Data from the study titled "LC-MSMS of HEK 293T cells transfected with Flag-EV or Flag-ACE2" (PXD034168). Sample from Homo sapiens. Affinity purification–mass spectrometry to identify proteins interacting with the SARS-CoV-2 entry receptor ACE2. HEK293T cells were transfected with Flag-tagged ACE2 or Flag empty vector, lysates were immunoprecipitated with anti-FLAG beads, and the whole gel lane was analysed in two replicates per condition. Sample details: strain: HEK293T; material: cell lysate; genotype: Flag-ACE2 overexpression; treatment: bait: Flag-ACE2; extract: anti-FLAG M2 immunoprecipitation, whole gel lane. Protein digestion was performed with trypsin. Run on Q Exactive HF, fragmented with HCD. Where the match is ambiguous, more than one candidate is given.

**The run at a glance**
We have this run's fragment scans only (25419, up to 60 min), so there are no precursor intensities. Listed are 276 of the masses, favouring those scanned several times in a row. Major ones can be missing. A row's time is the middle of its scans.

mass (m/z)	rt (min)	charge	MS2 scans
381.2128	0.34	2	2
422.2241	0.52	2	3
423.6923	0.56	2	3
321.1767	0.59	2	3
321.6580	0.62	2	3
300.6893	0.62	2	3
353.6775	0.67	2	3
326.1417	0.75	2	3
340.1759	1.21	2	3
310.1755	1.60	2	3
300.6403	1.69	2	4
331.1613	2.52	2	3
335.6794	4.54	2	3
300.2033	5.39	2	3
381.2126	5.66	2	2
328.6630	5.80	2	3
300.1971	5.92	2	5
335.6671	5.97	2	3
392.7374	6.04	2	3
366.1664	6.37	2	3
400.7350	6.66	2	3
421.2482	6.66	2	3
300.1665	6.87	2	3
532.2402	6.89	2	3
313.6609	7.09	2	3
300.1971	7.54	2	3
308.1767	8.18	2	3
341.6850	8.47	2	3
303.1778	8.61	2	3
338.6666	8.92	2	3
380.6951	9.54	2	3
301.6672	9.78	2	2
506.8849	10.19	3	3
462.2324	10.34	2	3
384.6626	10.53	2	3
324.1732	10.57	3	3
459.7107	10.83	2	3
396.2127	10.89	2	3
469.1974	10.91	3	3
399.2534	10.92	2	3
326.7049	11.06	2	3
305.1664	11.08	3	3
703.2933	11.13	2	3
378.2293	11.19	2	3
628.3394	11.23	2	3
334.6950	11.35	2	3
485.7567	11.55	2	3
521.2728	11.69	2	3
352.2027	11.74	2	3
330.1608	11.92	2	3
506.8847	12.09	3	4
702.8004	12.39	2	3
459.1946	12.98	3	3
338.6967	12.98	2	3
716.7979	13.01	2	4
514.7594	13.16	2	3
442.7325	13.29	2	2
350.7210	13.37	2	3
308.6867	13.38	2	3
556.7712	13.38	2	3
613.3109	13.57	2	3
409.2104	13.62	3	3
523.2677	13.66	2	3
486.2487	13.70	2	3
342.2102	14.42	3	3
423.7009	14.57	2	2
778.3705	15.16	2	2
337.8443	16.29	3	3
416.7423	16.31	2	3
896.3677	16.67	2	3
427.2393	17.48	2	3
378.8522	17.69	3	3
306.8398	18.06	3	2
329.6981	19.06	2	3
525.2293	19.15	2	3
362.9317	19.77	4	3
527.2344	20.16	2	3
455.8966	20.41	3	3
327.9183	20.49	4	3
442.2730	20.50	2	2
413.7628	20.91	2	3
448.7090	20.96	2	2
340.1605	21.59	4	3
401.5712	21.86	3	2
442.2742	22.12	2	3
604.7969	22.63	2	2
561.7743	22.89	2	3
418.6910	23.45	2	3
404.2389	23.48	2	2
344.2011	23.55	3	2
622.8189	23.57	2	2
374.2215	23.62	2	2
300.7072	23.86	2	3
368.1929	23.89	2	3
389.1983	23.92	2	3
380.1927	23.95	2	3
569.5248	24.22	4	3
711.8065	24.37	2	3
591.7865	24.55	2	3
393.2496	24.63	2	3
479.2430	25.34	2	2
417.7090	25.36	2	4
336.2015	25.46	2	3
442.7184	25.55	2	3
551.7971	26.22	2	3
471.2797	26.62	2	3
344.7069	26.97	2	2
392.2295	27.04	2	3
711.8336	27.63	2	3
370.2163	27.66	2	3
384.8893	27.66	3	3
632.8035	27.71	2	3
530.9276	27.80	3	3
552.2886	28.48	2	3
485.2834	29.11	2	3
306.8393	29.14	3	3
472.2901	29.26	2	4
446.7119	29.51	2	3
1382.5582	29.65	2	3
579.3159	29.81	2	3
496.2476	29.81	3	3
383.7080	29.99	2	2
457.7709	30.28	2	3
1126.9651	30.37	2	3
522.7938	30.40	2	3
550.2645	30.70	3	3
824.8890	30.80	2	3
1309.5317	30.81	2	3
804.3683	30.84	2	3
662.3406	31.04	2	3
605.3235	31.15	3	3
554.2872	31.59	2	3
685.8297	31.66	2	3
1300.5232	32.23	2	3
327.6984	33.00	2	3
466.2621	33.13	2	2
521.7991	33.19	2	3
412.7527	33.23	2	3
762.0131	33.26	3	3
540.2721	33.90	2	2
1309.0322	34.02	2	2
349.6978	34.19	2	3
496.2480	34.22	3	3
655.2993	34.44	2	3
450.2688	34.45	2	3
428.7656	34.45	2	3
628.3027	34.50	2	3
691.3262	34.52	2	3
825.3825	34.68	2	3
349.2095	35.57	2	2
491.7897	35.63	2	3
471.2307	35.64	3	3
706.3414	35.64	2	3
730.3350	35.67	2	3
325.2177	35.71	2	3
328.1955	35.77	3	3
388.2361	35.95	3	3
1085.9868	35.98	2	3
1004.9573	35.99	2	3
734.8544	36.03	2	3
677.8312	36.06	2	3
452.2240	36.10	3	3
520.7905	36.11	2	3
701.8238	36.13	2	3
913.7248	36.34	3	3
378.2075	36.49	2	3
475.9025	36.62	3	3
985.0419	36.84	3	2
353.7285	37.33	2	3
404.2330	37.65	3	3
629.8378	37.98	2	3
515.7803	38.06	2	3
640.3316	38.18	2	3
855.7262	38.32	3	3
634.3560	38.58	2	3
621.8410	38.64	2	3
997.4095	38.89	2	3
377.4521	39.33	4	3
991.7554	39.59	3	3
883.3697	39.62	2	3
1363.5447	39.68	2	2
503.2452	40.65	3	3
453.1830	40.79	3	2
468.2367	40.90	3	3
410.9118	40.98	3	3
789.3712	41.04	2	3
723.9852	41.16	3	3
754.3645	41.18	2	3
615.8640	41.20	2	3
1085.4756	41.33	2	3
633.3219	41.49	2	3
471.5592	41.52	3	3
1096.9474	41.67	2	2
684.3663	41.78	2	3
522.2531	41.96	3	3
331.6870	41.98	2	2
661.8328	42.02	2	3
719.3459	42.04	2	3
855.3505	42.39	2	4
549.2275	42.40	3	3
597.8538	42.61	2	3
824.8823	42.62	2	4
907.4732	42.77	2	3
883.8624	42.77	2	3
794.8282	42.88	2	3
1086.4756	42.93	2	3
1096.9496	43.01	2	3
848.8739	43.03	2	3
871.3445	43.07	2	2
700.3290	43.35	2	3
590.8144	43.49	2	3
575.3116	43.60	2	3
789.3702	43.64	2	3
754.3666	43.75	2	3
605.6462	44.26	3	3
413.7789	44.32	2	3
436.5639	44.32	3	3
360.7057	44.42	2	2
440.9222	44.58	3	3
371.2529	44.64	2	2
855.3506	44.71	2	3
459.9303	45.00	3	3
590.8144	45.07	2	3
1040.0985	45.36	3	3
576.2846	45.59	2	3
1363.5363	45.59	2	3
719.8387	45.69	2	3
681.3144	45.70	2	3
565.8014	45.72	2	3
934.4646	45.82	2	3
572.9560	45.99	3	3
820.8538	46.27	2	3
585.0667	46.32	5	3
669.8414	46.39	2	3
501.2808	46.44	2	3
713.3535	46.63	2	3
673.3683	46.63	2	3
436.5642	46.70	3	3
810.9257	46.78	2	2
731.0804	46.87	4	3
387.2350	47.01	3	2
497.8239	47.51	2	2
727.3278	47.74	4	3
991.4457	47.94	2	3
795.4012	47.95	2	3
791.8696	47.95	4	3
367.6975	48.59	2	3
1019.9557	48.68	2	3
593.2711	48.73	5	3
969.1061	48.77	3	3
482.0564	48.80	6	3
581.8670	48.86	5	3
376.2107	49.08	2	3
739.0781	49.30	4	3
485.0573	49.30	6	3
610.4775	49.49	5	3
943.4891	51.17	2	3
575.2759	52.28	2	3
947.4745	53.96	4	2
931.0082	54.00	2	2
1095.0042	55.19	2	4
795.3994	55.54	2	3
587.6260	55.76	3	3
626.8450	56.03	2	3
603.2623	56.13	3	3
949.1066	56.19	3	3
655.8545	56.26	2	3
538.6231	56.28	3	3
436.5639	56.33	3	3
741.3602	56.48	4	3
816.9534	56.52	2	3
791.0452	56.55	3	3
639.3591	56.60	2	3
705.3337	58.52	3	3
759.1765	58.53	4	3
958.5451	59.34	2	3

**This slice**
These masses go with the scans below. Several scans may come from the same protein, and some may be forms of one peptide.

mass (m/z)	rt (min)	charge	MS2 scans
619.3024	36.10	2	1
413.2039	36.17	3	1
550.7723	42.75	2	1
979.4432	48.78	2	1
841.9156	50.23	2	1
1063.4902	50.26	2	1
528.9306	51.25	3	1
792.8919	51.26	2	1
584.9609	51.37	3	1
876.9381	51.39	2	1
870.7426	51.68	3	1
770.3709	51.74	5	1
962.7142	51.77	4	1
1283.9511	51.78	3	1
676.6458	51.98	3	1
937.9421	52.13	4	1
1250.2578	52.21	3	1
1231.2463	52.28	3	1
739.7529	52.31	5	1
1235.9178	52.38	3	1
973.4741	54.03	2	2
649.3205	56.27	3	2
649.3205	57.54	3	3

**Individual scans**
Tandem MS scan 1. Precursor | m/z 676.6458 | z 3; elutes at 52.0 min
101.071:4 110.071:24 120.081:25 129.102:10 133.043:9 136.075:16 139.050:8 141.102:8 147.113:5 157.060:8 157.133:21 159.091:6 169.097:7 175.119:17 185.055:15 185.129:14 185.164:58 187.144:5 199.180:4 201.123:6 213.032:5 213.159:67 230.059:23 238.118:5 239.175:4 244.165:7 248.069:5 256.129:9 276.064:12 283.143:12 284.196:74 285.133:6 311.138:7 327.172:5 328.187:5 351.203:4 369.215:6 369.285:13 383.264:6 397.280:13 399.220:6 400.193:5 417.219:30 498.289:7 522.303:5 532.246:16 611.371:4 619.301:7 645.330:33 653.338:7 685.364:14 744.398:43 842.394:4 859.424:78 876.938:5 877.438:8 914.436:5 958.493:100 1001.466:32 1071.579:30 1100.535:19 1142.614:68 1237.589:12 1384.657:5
Peptide call: C(+57.02)DPASLFHVSNDYSFIR 99%
Source protein: Angiotensin-converting enzyme 2 (ACE2, Q9BYF1)
Peak identities:
110.07  immonium H
120.08  immonium F
133.04  a1
136.08  immonium Y
175.12  y1
248.07  a2
276.06  b2
522.30  y4
619.30  y10++
685.36  y5
876.94  y15++
877.44  y15++ 13C
914.44  y7
1001.47  y8
1100.54  y9
1237.59  y10
1384.66  y11

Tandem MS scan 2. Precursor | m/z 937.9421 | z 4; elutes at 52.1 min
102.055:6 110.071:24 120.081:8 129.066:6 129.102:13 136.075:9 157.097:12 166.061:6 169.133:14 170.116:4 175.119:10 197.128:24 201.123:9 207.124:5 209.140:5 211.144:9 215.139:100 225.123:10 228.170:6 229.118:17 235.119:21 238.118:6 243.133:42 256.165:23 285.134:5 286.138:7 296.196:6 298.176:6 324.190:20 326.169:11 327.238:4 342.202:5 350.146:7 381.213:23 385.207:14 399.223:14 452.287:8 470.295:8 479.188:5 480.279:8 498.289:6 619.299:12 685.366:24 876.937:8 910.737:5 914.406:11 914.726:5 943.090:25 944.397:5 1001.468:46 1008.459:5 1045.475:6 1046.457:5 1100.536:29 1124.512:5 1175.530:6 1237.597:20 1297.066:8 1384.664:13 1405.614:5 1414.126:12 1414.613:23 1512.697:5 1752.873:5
Relative to scan 1, the neutral mass is about 1720.82 Da heavier. Shared peaks include scan 1's y1, y5, y8, y9, y10, y10++, y11 and y15++.
Peptide call: EIVGVVEPVPHDETYC(+57.02)D(+57.02)PASLFHVSNDYSFIR 55% / EIVGVVEPVPHDE(+57.02)TYC(+57.02)DPASLFHVSNDYSFIR 10% / EIVGVVEPVPHD(+57.02)ETYC(+57.02)DPASLFHVSNDYSFIR 5% / another sequence or form 30%
Too few site-determining ions to place the modification firmly.
Source protein: Angiotensin-converting enzyme 2 (ACE2, Q9BYF1), if the peptide is right
Peak identities (first sequence):
102.06  a1
110.07  immonium H
120.08  immonium F
129.10  int VG-CO
136.08  immonium Y
157.10  int VG
169.13  int PV-CO
175.12  y1
197.13  int PV
201.12  int SL
207.12  int PH-CO
215.14  a2
225.12  b2-H2O
229.12  int VE
235.12  int PH
243.13  b2
256.17  int VGV
285.13  int FH
324.19  b3-H2O
326.17  int VEP
342.20  b3
350.15  int PHD
381.21  b4-H2O
385.21  int GVVE
399.22  b4
470.30  a5
479.19  int PHDE
480.28  b5-H2O
498.29  b5
619.30  y10++
685.37  y5
876.94  y15++
910.74  y22+++
943.09  y23+++
1001.47  y8
1008.46  y25+++
1100.54  y9
1124.51  y18++
1237.60  y10
1297.07  y21++
1384.66  y11
1405.61  y23-NH3++
1414.13  y23++
1752.87  y15

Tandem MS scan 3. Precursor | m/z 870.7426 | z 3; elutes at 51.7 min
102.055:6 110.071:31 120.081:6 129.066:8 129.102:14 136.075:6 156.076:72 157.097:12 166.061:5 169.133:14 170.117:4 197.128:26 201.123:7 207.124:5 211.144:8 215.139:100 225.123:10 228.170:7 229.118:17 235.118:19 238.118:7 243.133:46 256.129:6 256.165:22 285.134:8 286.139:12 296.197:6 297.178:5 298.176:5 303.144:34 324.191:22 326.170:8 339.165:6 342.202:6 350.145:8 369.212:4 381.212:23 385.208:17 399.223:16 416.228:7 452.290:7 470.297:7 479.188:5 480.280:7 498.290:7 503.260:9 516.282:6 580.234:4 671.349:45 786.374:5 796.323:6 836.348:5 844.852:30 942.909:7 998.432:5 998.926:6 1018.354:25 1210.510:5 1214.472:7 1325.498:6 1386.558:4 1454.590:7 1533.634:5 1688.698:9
Peptide call: EIVGVVEPVPHDETYC(+57.02)DPASLFH 99%
Source protein: Angiotensin-converting enzyme 2 (ACE2, Q9BYF1)
Peak identities:
102.06  a1
110.07  immonium H
120.08  immonium F
129.10  int VG-CO
136.08  immonium Y
156.08  y1
157.10  int VG
169.13  int PV-CO
197.13  int PV
201.12  int SL
207.12  int PH-CO
215.14  a2
225.12  b2-H2O
229.12  int VE
235.12  int PH
238.12  int PAS-H2O
243.13  b2
256.13  int PAS
256.17  int VGV
285.13  y2-H2O
303.14  y2
324.19  b3-H2O
326.17  int VEP
342.20  b3
350.15  int PHD
369.21  int PASL
381.21  b4-H2O
385.21  int GVVE
399.22  b4
416.23  y3
470.30  a5
479.19  int PHDE
480.28  b5-H2O
498.29  b5
503.26  y4
516.28  int PASLF
580.23  int PHDET
671.35  y6
786.37  y7
796.32  y13++
844.85  y14++
942.91  y16++
998.43  y17-H2O++
998.93  y17-H2O++ 13C
1210.51  y10
1454.59  y12
1688.70  y14

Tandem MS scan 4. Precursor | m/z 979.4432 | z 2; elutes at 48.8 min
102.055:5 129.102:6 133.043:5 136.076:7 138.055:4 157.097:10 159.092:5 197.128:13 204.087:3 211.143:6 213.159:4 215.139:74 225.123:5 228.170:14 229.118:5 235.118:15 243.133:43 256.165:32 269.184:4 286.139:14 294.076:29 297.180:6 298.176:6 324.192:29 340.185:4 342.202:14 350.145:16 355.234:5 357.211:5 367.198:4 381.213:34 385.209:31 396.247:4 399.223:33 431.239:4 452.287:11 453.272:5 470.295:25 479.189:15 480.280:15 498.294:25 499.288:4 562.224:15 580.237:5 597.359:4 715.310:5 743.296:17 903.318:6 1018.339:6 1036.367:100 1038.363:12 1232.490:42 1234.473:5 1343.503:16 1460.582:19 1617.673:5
Against scan 3, this peptide measures about 652.33 Da lighter. Recurring here: scan 3's b2, b3, b4 and b5. Moved by the same mass: that scan's y14 to 1036.37 (y8 here).
Peptide call: EIVGVVEPVPHDETYC(+57.02)D 99%
Source protein: Angiotensin-converting enzyme 2 (ACE2, Q9BYF1)
Peak identities:
102.06  a1
129.10  int VG-CO
133.04  immonium C(cam)
136.08  immonium Y
157.10  int VG
197.13  int PV
213.16  int IV
215.14  a2
225.12  b2-H2O
229.12  int VE
235.12  int PH
243.13  b2
256.17  int VGV
294.08  y2
324.19  b3-H2O
342.20  b3
350.15  int PHD
355.23  int VGVV
381.21  b4-H2O
385.21  int GVVE
399.22  b4
431.24  int PVPH
470.30  a5
479.19  int PHDE
480.28  b5-H2O
498.29  b5
580.24  int PHDET
597.36  b6
743.30  int PHDETY
1036.37  y8
1232.49  y10
1343.50  y11-H2O
1460.58  y12

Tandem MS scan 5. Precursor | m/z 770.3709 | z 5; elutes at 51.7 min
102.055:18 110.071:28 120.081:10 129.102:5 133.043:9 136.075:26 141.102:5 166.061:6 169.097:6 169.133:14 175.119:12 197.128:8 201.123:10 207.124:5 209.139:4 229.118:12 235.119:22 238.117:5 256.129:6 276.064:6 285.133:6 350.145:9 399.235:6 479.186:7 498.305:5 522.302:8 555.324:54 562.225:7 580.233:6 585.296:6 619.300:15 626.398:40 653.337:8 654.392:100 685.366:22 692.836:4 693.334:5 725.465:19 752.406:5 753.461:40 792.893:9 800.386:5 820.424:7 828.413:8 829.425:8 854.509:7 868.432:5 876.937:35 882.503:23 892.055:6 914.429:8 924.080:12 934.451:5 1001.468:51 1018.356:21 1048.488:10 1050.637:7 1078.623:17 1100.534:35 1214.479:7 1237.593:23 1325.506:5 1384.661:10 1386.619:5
Relative to scan 1, this peptide measures about 1819.90 Da heavier. Recurring here: scan 1's y5, y7, y8, y9, y10, y10++, y11 and y15++.
Peptide call: REIVGVVEPVPHDETYC(+57.02)DPASLFHVSNDYSFIR 99%
Source protein: Angiotensin-converting enzyme 2 (ACE2, Q9BYF1)
Peak identities:
102.06  immonium E
110.07  immonium H
120.08  immonium F
133.04  immonium C(cam)
136.08  immonium Y
141.10  int PA-CO
169.10  int PA
169.13  int PV-CO
175.12  y1
197.13  int PV
201.12  int SL
207.12  int PH-CO
229.12  int VE
235.12  int PH
238.12  int PAS-H2O
256.13  int PAS
276.06  int C(+57.02)D
285.13  int FH
350.15  int PHD
399.24  b3
479.19  int PHDE
498.31  b4
522.30  y4
555.32  b5
580.23  int PHDET
619.30  y10++
626.40  a6
653.34  int PASLFH
654.39  b6
685.37  y5
692.84  y11++
693.33  y11++ 13C
725.47  a7
753.46  b7
792.89  y13++
800.39  y6
820.42  b15-H2O++
828.41  y14++
829.43  b15++
854.51  a8
868.43  y15-NH3++
876.94  y15++
882.50  b8
914.43  y7
924.08  y23+++
934.45  y16++
1001.47  y8
1048.49  b18++
1078.62  b10
1100.53  y9
1237.59  y10
1384.66  y11

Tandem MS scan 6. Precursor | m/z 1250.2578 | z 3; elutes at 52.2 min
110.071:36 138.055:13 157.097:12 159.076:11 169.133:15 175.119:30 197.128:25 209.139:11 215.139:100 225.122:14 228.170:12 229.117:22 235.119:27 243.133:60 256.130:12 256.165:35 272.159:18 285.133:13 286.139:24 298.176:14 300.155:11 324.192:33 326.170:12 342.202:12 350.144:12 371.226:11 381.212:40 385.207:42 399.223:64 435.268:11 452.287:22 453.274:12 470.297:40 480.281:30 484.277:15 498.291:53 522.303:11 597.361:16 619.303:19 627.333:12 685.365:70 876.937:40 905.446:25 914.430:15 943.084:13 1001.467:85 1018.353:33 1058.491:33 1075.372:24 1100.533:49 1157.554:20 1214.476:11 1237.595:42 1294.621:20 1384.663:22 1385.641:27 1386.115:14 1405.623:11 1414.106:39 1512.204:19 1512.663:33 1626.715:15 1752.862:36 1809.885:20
Peptide call: EIVGVVEPVPH(+57.02)DETYC(+57.02)DPASLFHVSNDYSFIR 35% / EIVGVVEPVPHDE(+57.02)TYC(+57.02)DPASLFHVSNDYSFIR 15% / EIVGVVEPVPHD(+57.02)ETYC(+57.02)DPASLFHVSNDYSFIR 10% / EIVGVVEPVPHDETYC(+57.02)D(+57.02)PASLFHVSNDYSFIR 10% / another sequence or form 30%
Too few site-determining ions to place the modification firmly.
Source protein: Angiotensin-converting enzyme 2 (ACE2, Q9BYF1), if the peptide is right
Peak identities (first sequence):
110.07  immonium H
157.10  int VG
159.08  int AS
169.13  int PV-CO
175.12  y1
197.13  int PV
215.14  a2
225.12  b2-H2O
229.12  int VE
243.13  b2
256.13  int PAS
256.17  int VGV
272.16  int ASL
285.13  int FH
324.19  b3-H2O
326.17  int VEP
342.20  b3
371.23  a4
381.21  b4-H2O
385.21  int GVVE
399.22  b4
435.27  y3
470.30  a5
480.28  b5-H2O
498.29  b5
522.30  y4
597.36  b6
619.30  y10++
685.37  y5
876.94  y15++
914.43  y7
1001.47  y8
1100.53  y9
1237.60  y10
1384.66  y11
1752.86  y15

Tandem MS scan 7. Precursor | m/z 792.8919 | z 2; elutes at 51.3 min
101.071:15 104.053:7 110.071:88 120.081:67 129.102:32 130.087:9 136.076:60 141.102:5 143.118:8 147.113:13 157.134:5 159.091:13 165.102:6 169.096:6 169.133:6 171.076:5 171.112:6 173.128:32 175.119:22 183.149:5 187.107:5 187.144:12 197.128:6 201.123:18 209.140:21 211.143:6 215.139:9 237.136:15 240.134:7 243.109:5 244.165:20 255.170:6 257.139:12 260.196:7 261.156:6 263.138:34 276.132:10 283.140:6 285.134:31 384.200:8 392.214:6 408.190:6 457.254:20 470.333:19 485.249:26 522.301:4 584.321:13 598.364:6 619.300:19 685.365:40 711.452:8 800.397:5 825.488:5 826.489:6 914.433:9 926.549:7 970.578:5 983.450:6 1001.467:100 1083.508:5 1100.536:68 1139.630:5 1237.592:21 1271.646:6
Relative to scan 1, this peptide measures about 443.15 Da lighter. The peaks in common include that scan's y1, y4, y5, y7, y8, y9, y10 and y10++.
Peptide call: SLFHVSNDYSFIR 99%
Source protein: Angiotensin-converting enzyme 2 (ACE2, Q9BYF1)
Peak identities:
110.07  immonium H
120.08  immonium F
136.08  immonium Y
169.10  int VS-H2O
173.13  a2
175.12  y1
187.11  int VS
201.12  b2
209.14  int HV-CO
237.14  int HV
257.14  int FH-CO
285.13  int FH
384.20  int FHV
457.25  a4
485.25  b4
522.30  y4
584.32  b5
619.30  y10++
685.37  y5
800.40  y6
914.43  y7
983.45  y8-H2O
1001.47  y8
1083.51  y9-NH3
1100.54  y9
1237.59  y10

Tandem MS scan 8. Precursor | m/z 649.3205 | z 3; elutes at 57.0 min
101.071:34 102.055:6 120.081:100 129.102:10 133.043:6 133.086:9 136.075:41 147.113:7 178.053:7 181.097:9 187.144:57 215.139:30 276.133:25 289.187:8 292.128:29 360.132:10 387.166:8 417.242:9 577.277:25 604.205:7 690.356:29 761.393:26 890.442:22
Peptide call: TLYQFQFQEALC(+57.02)QAAK 99%
Source protein: Angiotensin-converting enzyme 2 (ACE2, Q9BYF1)
Peak identities:
101.07  immonium Q
102.06  immonium E
120.08  immonium F
129.10  y1-H2O
133.04  immonium C(cam)
136.08  immonium Y
147.11  y1
187.14  a2
215.14  b2
276.13  int QF
289.19  y3
292.13  int YQ
360.13  int C(+57.02)QA
417.24  y4
577.28  y5
690.36  y6
761.39  y7
890.44  y8

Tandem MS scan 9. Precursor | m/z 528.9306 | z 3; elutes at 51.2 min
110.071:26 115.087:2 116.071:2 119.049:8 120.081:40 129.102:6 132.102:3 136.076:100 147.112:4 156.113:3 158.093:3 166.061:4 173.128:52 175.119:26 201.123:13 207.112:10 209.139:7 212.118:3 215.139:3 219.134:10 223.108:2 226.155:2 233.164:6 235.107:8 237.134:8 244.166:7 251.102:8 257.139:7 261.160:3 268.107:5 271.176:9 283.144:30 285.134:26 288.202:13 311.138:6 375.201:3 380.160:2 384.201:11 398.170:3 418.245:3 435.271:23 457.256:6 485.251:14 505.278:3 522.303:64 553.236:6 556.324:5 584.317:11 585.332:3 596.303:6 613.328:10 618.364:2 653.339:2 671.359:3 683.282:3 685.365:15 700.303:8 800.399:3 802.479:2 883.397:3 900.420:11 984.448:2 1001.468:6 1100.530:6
Same neutral mass as scan 7, in a different charge state and at about the same time. Recurring here: that scan's b4, b5, y1, y4, y5, y6, y8 and y9.
Peptide call: SLFHVSNDYSFIR 99%
Source protein: Angiotensin-converting enzyme 2 (ACE2, Q9BYF1)
Peak identities:
110.07  immonium H
120.08  immonium F
136.08  immonium Y
158.09  y1-NH3
173.13  a2
175.12  y1
201.12  b2
207.11  int SF-CO
209.14  int HV-CO
223.11  int YS-CO
233.16  int LF-CO
235.11  int SF
237.13  int HV
251.10  int YS
257.14  int FH-CO
261.16  int LF
271.18  y2-NH3
285.13  int FH
288.20  y2
380.16  int YSF-H2O
384.20  int FHV
398.17  int YSF
418.25  y3-NH3
435.27  y3
457.26  a4
485.25  b4
505.28  y4-NH3
522.30  y4
556.32  a5
584.32  b5
653.34  b6-H2O
685.37  y5
800.40  y6
883.40  b8-NH3
900.42  b8
984.45  y8-NH3
1001.47  y8
1100.53  y9

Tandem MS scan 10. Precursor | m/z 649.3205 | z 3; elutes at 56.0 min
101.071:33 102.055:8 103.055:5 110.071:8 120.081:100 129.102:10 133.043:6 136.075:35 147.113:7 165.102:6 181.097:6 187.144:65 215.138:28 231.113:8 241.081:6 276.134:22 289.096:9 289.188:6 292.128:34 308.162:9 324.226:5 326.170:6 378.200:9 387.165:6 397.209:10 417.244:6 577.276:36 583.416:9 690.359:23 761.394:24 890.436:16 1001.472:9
Same precursor as scan 8. The peaks in common include scan 8's b2, y1, y3, y4, y5, y6, y7 and y8.
Peptide call: TLYQFQFQEALC(+57.02)QAAK 99%
Source protein: Angiotensin-converting enzyme 2 (ACE2, Q9BYF1)
Peak identities:
101.07  immonium Q
102.06  immonium E
120.08  immonium F
129.10  y1-H2O
133.04  immonium C(cam)
136.08  immonium Y
147.11  y1
187.14  a2
215.14  b2
276.13  int QF
289.10  int C(+57.02)Q
289.19  y3
292.13  int YQ
378.20  b3
417.24  y4
577.28  y5
690.36  y6
761.39  y7
890.44  y8
1001.47  y9-NH3

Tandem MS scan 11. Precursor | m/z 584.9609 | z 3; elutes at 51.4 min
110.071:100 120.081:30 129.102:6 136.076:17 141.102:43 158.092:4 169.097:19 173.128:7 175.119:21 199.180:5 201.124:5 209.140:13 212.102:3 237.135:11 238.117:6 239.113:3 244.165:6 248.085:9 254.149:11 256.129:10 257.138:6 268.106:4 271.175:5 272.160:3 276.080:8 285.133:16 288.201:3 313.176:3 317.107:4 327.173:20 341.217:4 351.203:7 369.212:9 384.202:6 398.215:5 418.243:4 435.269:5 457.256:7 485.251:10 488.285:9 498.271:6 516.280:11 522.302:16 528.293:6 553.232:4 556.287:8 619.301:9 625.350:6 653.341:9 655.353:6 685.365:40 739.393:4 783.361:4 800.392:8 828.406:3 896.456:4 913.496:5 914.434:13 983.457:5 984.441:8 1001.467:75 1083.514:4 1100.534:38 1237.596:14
Relative to scan 9, this peptide measures about 168.09 Da heavier. The peaks in common include that scan's y1, y2, y3, y4, y5, y6, y8 and y9. Shifted by that mass: that scan's b2 to 369.21 (b4 here), b4 to 653.34 (b6 here).
Peptide call: PASLFHVSNDYSFIR 99%
Source protein: Angiotensin-converting enzyme 2 (ACE2, Q9BYF1)
Peak identities:
110.07  immonium H
120.08  immonium F
136.08  immonium Y
141.10  a2
158.09  y1-NH3
169.10  b2
173.13  int SL-CO
175.12  y1
201.12  int SL
209.14  int HV-CO
237.14  int HV
238.12  b3-H2O
254.15  int ASL-H2O
256.13  b3
257.14  int FH-CO
271.18  y2-NH3
272.16  int ASL
285.13  int FH
288.20  y2
317.11  int SND
327.17  b6++
341.22  a4
351.20  b4-H2O
369.21  b4
384.20  int FHV
398.22  int LFH
418.24  y3-NH3
435.27  y3
485.25  int SLFH
488.29  a5
498.27  b5-H2O
516.28  b5
522.30  y4
619.30  y10++
653.34  b6
685.37  y5
783.36  y6-NH3
800.39  y6
828.41  y14++
914.43  y7
983.46  y8-H2O
984.44  y8-NH3
1001.47  y8
1083.51  y9-NH3
1100.53  y9
1237.60  y10

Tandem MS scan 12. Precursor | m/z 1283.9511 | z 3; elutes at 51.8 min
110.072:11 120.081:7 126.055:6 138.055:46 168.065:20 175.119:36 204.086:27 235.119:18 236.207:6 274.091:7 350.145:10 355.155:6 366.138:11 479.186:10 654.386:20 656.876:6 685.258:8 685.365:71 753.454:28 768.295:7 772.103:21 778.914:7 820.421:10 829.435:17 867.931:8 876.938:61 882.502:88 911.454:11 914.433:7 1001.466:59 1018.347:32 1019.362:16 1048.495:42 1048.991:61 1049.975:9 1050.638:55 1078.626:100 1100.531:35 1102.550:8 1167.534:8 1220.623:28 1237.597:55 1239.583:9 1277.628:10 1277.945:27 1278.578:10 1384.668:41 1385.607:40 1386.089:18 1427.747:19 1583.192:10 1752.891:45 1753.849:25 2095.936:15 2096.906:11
Peptide call: REIVGVVEPVPHDETYC(+57.02)DPASLFHVSNDYSFIR via the M+2 peak 99%
Source protein: Angiotensin-converting enzyme 2 (ACE2, Q9BYF1)
Peak identities:
110.07  immonium H
120.08  immonium F
175.12  y1
235.12  int PH
350.15  int PHD
479.19  int PHDE
654.39  b6
656.88  b12++
685.37  y5
753.45  b7
778.91  b14++
820.42  b15-H2O++
829.44  b15++
867.93  y15-H2O++
876.94  y15++
882.50  b8
914.43  y7
1001.47  y8
1048.50  b18++
1048.99  b18++ 13C
1078.63  b10
1100.53  y9
1167.53  b21-NH3++
1237.60  y10
1277.63  parent-NH3+++
1384.67  y11
1385.61  y23++
1427.75  b13
1752.89  y15
2095.94  b18

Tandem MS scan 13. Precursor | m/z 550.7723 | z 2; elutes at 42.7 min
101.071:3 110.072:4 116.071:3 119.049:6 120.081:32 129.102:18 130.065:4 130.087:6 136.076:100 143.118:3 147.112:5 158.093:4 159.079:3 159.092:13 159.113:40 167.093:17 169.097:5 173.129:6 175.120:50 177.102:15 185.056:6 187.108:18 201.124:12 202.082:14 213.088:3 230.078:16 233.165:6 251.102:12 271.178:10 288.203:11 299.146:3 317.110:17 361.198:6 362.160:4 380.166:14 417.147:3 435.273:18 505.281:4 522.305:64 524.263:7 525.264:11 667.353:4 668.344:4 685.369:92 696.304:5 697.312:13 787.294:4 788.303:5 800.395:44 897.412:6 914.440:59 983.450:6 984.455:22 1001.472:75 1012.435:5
Compared with scan 7, the neutral mass is about 484.24 Da lighter. Shared peaks include scan 7's y1, y4, y5, y6, y7 and y8.
Peptide call: VSNDYSFIR 99%
Source protein: Angiotensin-converting enzyme 2 (ACE2, Q9BYF1)
Peak identities:
120.08  immonium F
136.08  immonium Y
158.09  y1-NH3
159.11  a2
169.10  b2-H2O
175.12  y1
187.11  b2
202.08  int SN
230.08  int ND
251.10  int YS
271.18  y2-NH3
288.20  y2
317.11  int SND
435.27  y3
505.28  y4-NH3
522.31  y4
667.35  y5-H2O
668.34  y5-NH3
685.37  y5
800.40  y6
897.41  y7-NH3
914.44  y7
1001.47  y8

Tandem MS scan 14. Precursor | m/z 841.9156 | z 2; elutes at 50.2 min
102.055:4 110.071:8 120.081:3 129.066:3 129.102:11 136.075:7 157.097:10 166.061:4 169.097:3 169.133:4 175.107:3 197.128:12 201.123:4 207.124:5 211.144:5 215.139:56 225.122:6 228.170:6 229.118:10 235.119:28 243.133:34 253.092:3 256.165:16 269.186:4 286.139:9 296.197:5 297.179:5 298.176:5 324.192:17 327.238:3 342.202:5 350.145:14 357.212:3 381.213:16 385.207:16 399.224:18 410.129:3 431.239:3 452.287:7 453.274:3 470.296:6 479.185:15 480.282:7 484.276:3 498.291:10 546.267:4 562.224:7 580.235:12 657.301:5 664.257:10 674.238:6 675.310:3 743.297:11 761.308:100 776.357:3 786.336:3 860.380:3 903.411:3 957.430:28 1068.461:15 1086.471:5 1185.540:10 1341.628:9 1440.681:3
Compared with scan 4, this peptide measures about 275.06 Da lighter. Shared peaks include that scan's b2, b3, b4 and b5. Moved by the same mass: scan 4's y8 to 761.31 (y6 here), y10 to 957.43 (y8 here), y12 to 1185.54 (y10 here).
Peptide call: EIVGVVEPVPHDETY 99%
Source protein: Angiotensin-converting enzyme 2 (ACE2, Q9BYF1)
Peak identities:
102.06  a1
110.07  immonium H
129.10  int VG-CO
136.08  immonium Y
157.10  int VG
169.13  int PV-CO
197.13  int PV
201.12  int VE-CO
207.12  int PH-CO
215.14  a2
225.12  b2-H2O
229.12  int VE
235.12  int PH
243.13  b2
253.09  int HD
256.17  int VGV
324.19  b3-H2O
342.20  b3
350.15  int PHD
381.21  b4-H2O
385.21  int GVVE
399.22  b4
431.24  int PVPH
470.30  a5
479.19  int PHDE
480.28  b5-H2O
498.29  b5
546.27  int PVPHD
580.24  int PHDET
664.26  y5
675.31  int PVPHDE
743.30  y6-H2O
761.31  y6
860.38  y7
957.43  y8
1068.46  y9-H2O
1086.47  y9
1185.54  y10
1341.63  y12

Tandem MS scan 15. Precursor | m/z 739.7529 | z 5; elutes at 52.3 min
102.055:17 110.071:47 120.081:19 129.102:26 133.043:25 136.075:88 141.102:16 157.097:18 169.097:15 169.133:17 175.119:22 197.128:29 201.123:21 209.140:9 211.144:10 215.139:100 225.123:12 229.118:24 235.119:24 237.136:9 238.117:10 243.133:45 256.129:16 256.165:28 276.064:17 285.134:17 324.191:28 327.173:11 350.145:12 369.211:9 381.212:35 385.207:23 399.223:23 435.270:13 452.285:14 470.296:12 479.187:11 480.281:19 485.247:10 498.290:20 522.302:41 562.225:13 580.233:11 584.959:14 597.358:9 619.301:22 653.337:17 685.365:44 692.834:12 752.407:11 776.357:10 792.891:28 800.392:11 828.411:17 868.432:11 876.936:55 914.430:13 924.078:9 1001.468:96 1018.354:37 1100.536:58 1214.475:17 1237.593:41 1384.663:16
Peptide call: EIVGVVEPVPHDETYC(+57.02)DPASLFHVSNDYSFIR via the M+3 peak 99%
Source protein: Angiotensin-converting enzyme 2 (ACE2, Q9BYF1)
Peak identities:
102.06  a1
110.07  immonium H
120.08  immonium F
129.10  int VG-CO
133.04  immonium C(cam)
136.08  immonium Y
141.10  int PA-CO
157.10  int VG
169.10  int PA
169.13  int PV-CO
175.12  y1
197.13  int PV
201.12  int SL
209.14  int HV-CO
215.14  a2
225.12  b2-H2O
229.12  int VE
235.12  int PH
237.14  int HV
238.12  int PAS-H2O
243.13  b2
256.13  int PAS
256.17  int VGV
276.06  int C(+57.02)D
285.13  int FH
324.19  b3-H2O
350.15  int PHD
369.21  int PASL
381.21  b4-H2O
385.21  int GVVE
399.22  b4
435.27  y3
470.30  a5
479.19  int PHDE
480.28  b5-H2O
485.25  int SLFH
498.29  b5
522.30  y4
580.23  int PHDET
584.96  y15+++
597.36  b6
619.30  y10++
653.34  int PASLFH
685.37  y5
692.83  y11++
792.89  y13++
800.39  y6
828.41  y14++
868.43  y15-NH3++
876.94  y15++
914.43  y7
924.08  y23+++
1001.47  y8
1100.54  y9
1237.59  y10
1384.66  y11

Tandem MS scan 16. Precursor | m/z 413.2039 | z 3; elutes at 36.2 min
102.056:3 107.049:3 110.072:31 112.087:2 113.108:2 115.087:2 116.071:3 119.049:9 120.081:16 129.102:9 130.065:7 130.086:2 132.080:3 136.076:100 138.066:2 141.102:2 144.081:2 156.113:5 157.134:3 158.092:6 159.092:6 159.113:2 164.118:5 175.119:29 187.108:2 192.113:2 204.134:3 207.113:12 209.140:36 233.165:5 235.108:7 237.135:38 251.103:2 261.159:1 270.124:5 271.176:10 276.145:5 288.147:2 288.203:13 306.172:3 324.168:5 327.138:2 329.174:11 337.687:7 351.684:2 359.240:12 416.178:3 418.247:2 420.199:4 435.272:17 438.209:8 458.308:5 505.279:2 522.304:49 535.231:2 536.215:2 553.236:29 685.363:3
Compared with scan 13, this peptide measures about 137.06 Da heavier. Shared peaks include scan 13's y1, y2, y3, y4 and y5. Moved by the same mass: scan 13's b2 to 324.17 (b3 here).
Peptide call: HVSNDYSFIR 99%
Source protein: Angiotensin-converting enzyme 2 (ACE2, Q9BYF1)
Peak identities:
110.07  immonium H
112.09  immonium R-NH3
120.08  immonium F
136.08  immonium Y
158.09  y1-NH3
159.11  int VS-CO
175.12  y1
187.11  int VS
207.11  int SF-CO
209.14  a2
233.17  int FI-CO
235.11  int SF
237.14  b2
251.10  int YS
261.16  int FI
271.18  y2-NH3
288.20  y2
324.17  b3
416.18  int VSND
418.25  y3-NH3
420.20  b4-H2O
435.27  y3
438.21  b4
505.28  y4-NH3
522.30  y4
535.23  b5-H2O
536.22  b5-NH3
553.24  b5
685.36  y5

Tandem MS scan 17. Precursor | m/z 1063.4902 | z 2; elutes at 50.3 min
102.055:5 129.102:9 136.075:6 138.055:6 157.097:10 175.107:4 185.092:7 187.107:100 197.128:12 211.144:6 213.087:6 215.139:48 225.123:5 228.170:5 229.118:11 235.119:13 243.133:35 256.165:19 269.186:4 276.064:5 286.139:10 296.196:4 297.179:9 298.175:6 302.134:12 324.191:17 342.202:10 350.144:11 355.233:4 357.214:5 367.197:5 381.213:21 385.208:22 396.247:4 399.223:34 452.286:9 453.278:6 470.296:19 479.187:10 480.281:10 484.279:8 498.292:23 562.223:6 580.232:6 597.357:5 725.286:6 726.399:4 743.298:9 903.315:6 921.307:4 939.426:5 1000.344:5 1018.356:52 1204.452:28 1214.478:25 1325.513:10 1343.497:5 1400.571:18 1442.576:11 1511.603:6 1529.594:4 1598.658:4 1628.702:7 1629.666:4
Against scan 4, this peptide measures about 168.09 Da heavier. The peaks in common include scan 4's b2, b3, b4, b5 and b6. Shifted by that mass: that scan's y8 to 1204.45 (y10 here), y10 to 1400.57 (y12 here), y12 to 1628.70 (y14 here).
Peptide call: EIVGVVEPVPHDETYC(+57.02)DPA 99%
Source protein: Angiotensin-converting enzyme 2 (ACE2, Q9BYF1)
Peak identities:
102.06  a1
129.10  int VG-CO
136.08  immonium Y
157.10  int VG
185.09  int DP-CO
187.11  y2
197.13  int PV
213.09  int DP
215.14  a2
225.12  b2-H2O
229.12  int VE
235.12  int PH
243.13  b2
256.17  int VGV
276.06  int C(+57.02)D
302.13  y3
324.19  b3-H2O
342.20  b3
350.14  int PHD
355.23  int VGVV
381.21  b4-H2O
385.21  int GVVE
399.22  b4
470.30  a5
479.19  int PHDE
480.28  b5-H2O
498.29  b5
580.23  int PHDET
597.36  b6
726.40  b7
743.30  int PHDETY
1204.45  y10
1400.57  y12
1511.60  y13-H2O
1628.70  y14

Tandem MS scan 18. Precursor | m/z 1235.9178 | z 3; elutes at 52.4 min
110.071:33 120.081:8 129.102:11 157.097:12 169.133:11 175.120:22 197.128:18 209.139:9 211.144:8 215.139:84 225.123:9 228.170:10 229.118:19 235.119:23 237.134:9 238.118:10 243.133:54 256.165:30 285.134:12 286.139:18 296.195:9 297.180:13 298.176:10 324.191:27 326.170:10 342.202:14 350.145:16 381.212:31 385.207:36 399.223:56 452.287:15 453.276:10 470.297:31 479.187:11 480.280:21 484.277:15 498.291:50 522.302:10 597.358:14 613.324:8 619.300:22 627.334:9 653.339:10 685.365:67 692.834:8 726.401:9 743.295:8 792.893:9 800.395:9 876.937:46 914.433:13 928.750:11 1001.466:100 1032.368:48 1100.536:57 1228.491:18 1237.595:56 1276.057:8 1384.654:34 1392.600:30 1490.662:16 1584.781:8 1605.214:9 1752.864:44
Peptide call: EIVGVVEPVPHDETYC(+57.02)D(+14.02)PASLFHVSNDYSFIR 30% / EIVGVVEPVPHD(+14.02)ETYC(+57.02)DPASLFHVSNDYSFIR 30% / EIVGVVEPVPHDE(+14.02)TYC(+57.02)DPASLFHVSNDYSFIR 25% / another sequence or form 15%
Too few site-determining ions to place the modification firmly.
Source protein: Angiotensin-converting enzyme 2 (ACE2, Q9BYF1)
Peak identities (first sequence):
110.07  immonium H
120.08  immonium F
129.10  int VG-CO
157.10  int VG
169.13  int PV-CO
175.12  y1
197.13  int PV
209.14  int HV-CO
215.14  a2
225.12  b2-H2O
229.12  int VE
235.12  int PH
237.13  int HV
243.13  b2
256.17  int VGV
285.13  int FH
324.19  b3-H2O
326.17  int VEP
342.20  b3
350.15  int PHD
381.21  b4-H2O
385.21  int GVVE
399.22  b4
470.30  a5
479.19  int PHDE
480.28  b5-H2O
498.29  b5
522.30  y4
597.36  b6
619.30  y10++
627.33  b12-H2O++
653.34  int PASLFH
685.37  y5
692.83  y11++
726.40  b7
743.30  int PHDETY
792.89  y13++
800.40  y6
876.94  y15++
914.43  y7
1001.47  y8
1100.54  y9
1237.60  y10
1384.65  y11
1584.78  y13
1752.86  y15

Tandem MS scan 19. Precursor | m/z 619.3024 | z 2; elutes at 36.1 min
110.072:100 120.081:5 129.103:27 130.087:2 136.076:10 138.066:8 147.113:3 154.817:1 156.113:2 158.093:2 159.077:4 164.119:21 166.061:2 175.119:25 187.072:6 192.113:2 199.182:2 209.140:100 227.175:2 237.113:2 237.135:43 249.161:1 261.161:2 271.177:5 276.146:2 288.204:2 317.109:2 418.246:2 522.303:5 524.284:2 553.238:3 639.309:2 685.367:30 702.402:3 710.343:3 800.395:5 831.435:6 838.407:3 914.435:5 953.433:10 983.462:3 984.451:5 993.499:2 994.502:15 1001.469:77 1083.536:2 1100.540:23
The same neutral mass as scan 16, at another charge and at about the same time. The peaks in common include that scan's b2, b5, y1, y2, y4 and y5.
Peptide call: HVSNDYSFIR 99%
Source protein: Angiotensin-converting enzyme 2 (ACE2, Q9BYF1)
Peak identities:
110.07  immonium H
120.08  immonium F
136.08  immonium Y
158.09  y1-NH3
175.12  y1
209.14  a2
237.14  b2
261.16  int FI
271.18  y2-NH3
288.20  y2
317.11  int SND
418.25  y3-NH3
522.30  y4
553.24  b5
685.37  y5
800.40  y6
914.44  y7
983.46  y8-H2O
984.45  y8-NH3
1001.47  y8
1100.54  y9

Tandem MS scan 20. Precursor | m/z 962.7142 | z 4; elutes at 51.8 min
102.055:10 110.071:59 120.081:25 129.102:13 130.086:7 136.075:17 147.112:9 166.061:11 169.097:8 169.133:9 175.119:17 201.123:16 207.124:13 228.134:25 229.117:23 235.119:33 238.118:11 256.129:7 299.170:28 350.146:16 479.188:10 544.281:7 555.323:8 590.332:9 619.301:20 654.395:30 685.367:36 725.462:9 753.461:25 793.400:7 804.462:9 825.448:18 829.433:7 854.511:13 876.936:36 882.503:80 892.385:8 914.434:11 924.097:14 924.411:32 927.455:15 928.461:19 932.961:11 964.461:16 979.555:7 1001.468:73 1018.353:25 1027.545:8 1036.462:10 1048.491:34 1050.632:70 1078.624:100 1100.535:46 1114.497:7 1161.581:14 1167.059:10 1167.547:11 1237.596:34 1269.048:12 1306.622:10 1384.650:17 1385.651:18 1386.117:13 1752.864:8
Same neutral mass as scan 5, at another charge and at about the same time. Shared peaks include that scan's y5, y7, y8, y9, y10, y10++, y11 and y15++.
Peptide call: REIVGVVEPVPHDETYC(+57.02)DPASLFHVSNDYSFIR 90%
Source protein: Angiotensin-converting enzyme 2 (ACE2, Q9BYF1)
Peak identities:
102.06  immonium E
110.07  immonium H
120.08  immonium F
136.08  immonium Y
169.10  int PA
175.12  y1
201.12  int SL
207.12  int PH-CO
229.12  int VE
235.12  int PH
238.12  int PAS-H2O
256.13  int PAS
350.15  int PHD
479.19  int PHDE
555.32  b5
619.30  y10++
654.40  b6
685.37  y5
725.46  a7
753.46  b7
829.43  b15++
854.51  a8
876.94  y15++
882.50  b8
914.43  y7
979.56  b9
1001.47  y8
1048.49  b18++
1050.63  a10
1078.62  b10
1100.54  y9
1167.55  b21-NH3++
1237.60  y10
1384.65  y11
1385.65  y11 13C
1752.86  y15

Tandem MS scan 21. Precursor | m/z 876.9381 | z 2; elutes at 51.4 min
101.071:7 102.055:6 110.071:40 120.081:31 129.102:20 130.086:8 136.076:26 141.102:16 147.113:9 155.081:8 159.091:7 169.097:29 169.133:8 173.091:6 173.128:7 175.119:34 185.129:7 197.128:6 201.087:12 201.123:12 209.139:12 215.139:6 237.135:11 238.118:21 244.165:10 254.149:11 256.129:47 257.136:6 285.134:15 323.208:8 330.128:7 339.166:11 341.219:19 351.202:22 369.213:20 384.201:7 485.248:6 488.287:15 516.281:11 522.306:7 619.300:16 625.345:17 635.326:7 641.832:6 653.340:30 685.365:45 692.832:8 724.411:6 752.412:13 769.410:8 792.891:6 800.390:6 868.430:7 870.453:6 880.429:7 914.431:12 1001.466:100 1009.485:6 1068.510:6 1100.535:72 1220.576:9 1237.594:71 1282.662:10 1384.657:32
The same neutral mass as scan 11, at another charge and at about the same time. The peaks in common include that scan's y4, y5, y6, y7, y8, y9, y10 and y10++.
Peptide call: PASLFHVSNDYSFIR 99%
Source protein: Angiotensin-converting enzyme 2 (ACE2, Q9BYF1)
Peak identities:
110.07  immonium H
120.08  immonium F
136.08  immonium Y
141.10  a2
169.10  b2
173.13  int SL-CO
175.12  y1
201.12  int SL
209.14  int HV-CO
237.14  int HV
238.12  b3-H2O
256.13  b3
285.13  int FH
341.22  a4
351.20  b4-H2O
369.21  b4
384.20  int FHV
485.25  int SLFH
488.29  a5
516.28  b5
522.31  y4
619.30  y10++
625.35  a6
635.33  b6-H2O
653.34  b6
685.37  y5
692.83  y11++
724.41  a7
752.41  b7
792.89  y13++
800.39  y6
868.43  parent-NH3++
914.43  y7
1001.47  y8
1068.51  b10
1100.54  y9
1220.58  y10-NH3
1237.59  y10
1384.66  y11

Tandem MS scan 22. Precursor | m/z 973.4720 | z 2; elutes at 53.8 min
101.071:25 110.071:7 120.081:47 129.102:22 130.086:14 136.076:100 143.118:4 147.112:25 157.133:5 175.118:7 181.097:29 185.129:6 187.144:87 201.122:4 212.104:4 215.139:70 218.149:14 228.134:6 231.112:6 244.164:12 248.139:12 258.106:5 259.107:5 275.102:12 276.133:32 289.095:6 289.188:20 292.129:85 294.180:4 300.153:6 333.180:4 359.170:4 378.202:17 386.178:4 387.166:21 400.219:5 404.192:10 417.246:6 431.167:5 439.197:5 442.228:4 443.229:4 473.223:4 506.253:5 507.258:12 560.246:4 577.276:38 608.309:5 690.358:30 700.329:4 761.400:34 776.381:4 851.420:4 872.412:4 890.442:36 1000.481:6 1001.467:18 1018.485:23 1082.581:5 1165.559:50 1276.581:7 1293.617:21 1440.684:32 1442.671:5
Same neutral mass as scan 8, at another charge, but 3 min earlier. Recurring here: scan 8's b2, y1, y3, y4, y5, y6, y7 and y8.
Peptide call: TLYQFQFQEALC(+57.02)QAAK 99%
Source protein: Angiotensin-converting enzyme 2 (ACE2, Q9BYF1)
Peak identities:
101.07  immonium Q
120.08  immonium F
129.10  y1-H2O
130.09  y1-NH3
136.08  immonium Y
147.11  y1
157.13  int AL-CO
185.13  int AL
187.14  a2
201.12  y2-NH3
215.14  b2
218.15  y2
248.14  int QF-CO
258.11  int QE
276.13  int QF
289.10  int C(+57.02)Q
289.19  y3
292.13  int YQ
378.20  b3
400.22  y4-NH3
404.19  int QFQ
417.25  y4
431.17  int C(+57.02)QAA
439.20  int YQF
442.23  int QEAL
506.25  b4
560.25  y5-NH3
577.28  y5
690.36  y6
761.40  y7
872.41  y8-H2O
890.44  y8
1000.48  y9-H2O
1001.47  y9-NH3
1018.49  y9
1165.56  y10
1276.58  y11-NH3
1293.62  y11
1440.68  y12

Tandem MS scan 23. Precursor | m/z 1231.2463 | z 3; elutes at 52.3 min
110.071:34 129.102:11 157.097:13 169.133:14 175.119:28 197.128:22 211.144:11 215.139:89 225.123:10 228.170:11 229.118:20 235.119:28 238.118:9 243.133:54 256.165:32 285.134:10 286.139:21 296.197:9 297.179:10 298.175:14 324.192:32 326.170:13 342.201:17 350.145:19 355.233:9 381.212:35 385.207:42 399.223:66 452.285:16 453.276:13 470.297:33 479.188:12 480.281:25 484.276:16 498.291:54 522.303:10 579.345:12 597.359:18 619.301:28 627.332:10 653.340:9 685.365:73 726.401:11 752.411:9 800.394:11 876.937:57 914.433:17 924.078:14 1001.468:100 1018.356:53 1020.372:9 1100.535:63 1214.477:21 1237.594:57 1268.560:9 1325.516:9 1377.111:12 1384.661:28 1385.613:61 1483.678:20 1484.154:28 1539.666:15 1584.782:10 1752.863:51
Compared with scan 5, this peptide measures about 156.10 Da lighter. The peaks in common include scan 5's y6, y7, y8, y9, y10, y10++, y11 and y15++. Moved by the same mass: scan 5's b3 to 243.13 (b2 here), b4 to 342.20 (b3 here), b5 to 399.22 (b4 here), b6 to 498.29 (b5 here), b7 to 597.36 (b6 here).
Peptide call: EIVGVVEPVPHDETYC(+57.02)DPASLFHVSNDYSFIR 99%
Source protein: Angiotensin-converting enzyme 2 (ACE2, Q9BYF1)
Peak identities:
110.07  immonium H
129.10  int VG-CO
157.10  int VG
169.13  int PV-CO
175.12  y1
197.13  int PV
215.14  a2
225.12  b2-H2O
229.12  int VE
235.12  int PH
243.13  b2
256.17  int VGV
285.13  int FH
324.19  b3-H2O
326.17  int VEP
342.20  b3
350.15  int PHD
355.23  int VGVV
381.21  b4-H2O
385.21  int GVVE
399.22  b4
470.30  a5
479.19  int PHDE
480.28  b5-H2O
498.29  b5
522.30  y4
579.35  b6-H2O
597.36  b6
619.30  y10++
627.33  b12-H2O++
653.34  int PASLFH
685.37  y5
726.40  b7
800.39  y6
876.94  y15++
914.43  y7
1001.47  y8
1100.54  y9
1237.59  y10
1268.56  y21++
1384.66  y11
1385.61  y23++
1483.68  y25++
1539.67  y26-NH3++
1584.78  y13
1752.86  y15

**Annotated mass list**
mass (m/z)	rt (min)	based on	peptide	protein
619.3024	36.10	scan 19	HVSNDYSFIR	ACE2
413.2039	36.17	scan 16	HVSNDYSFIR	ACE2
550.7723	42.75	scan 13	VSNDYSFIR	ACE2
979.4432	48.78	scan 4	EIVGVVEPVPHDETYC(+57.02)D	ACE2
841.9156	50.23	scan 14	EIVGVVEPVPHDETY	ACE2
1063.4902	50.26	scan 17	EIVGVVEPVPHDETYC(+57.02)DPA	ACE2
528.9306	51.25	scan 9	SLFHVSNDYSFIR	ACE2
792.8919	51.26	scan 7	SLFHVSNDYSFIR	ACE2
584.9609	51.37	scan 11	PASLFHVSNDYSFIR	ACE2
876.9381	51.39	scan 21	PASLFHVSNDYSFIR	ACE2
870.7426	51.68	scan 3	EIVGVVEPVPHDETYC(+57.02)DPASLFH	ACE2
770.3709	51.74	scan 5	REIVGVVEPVPHDETYC(+57.02)DPASLFHVSNDYSFIR	ACE2
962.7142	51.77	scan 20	REIVGVVEPVPHDETYC(+57.02)DPASLFHVSNDYSFIR	ACE2
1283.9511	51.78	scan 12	REIVGVVEPVPHDETYC(+57.02)DPASLFHVSNDYSFIR via the M+2 peak	ACE2
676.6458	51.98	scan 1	C(+57.02)DPASLFHVSNDYSFIR	ACE2
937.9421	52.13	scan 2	EIVGVVEPVPHDETYC(+57.02)D(+57.02)PASLFHVSNDYSFIR (uncertain)	ACE2, if the peptide is right
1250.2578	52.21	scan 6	EIVGVVEPVPH(+57.02)DETYC(+57.02)DPASLFHVSNDYSFIR (only a guess)	ACE2, if the peptide is right
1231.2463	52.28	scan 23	EIVGVVEPVPHDETYC(+57.02)DPASLFHVSNDYSFIR	ACE2
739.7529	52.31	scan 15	EIVGVVEPVPHDETYC(+57.02)DPASLFHVSNDYSFIR via the M+3 peak	ACE2
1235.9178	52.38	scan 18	EIVGVVEPVPHDETYC(+57.02)D(+14.02)PASLFHVSNDYSFIR (site uncertain)	ACE2
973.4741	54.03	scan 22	TLYQFQFQEALC(+57.02)QAAK	ACE2
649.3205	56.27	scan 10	TLYQFQFQEALC(+57.02)QAAK	ACE2
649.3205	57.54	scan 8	TLYQFQFQEALC(+57.02)QAAK	ACE2

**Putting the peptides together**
- Scans 1, 3, 4, 5, 7, 8, 9, 10, 11, 12, 13, 14, 15, 16, 17, 18, 19, 20, 21, 22 and 23: 12 peptides of Angiotensin-converting enzyme 2 (ACE2, Q9BYF1). These scans cover residues 482-514 and 519-534 of its 805 residues. Scans 2 and 6 may belong here too.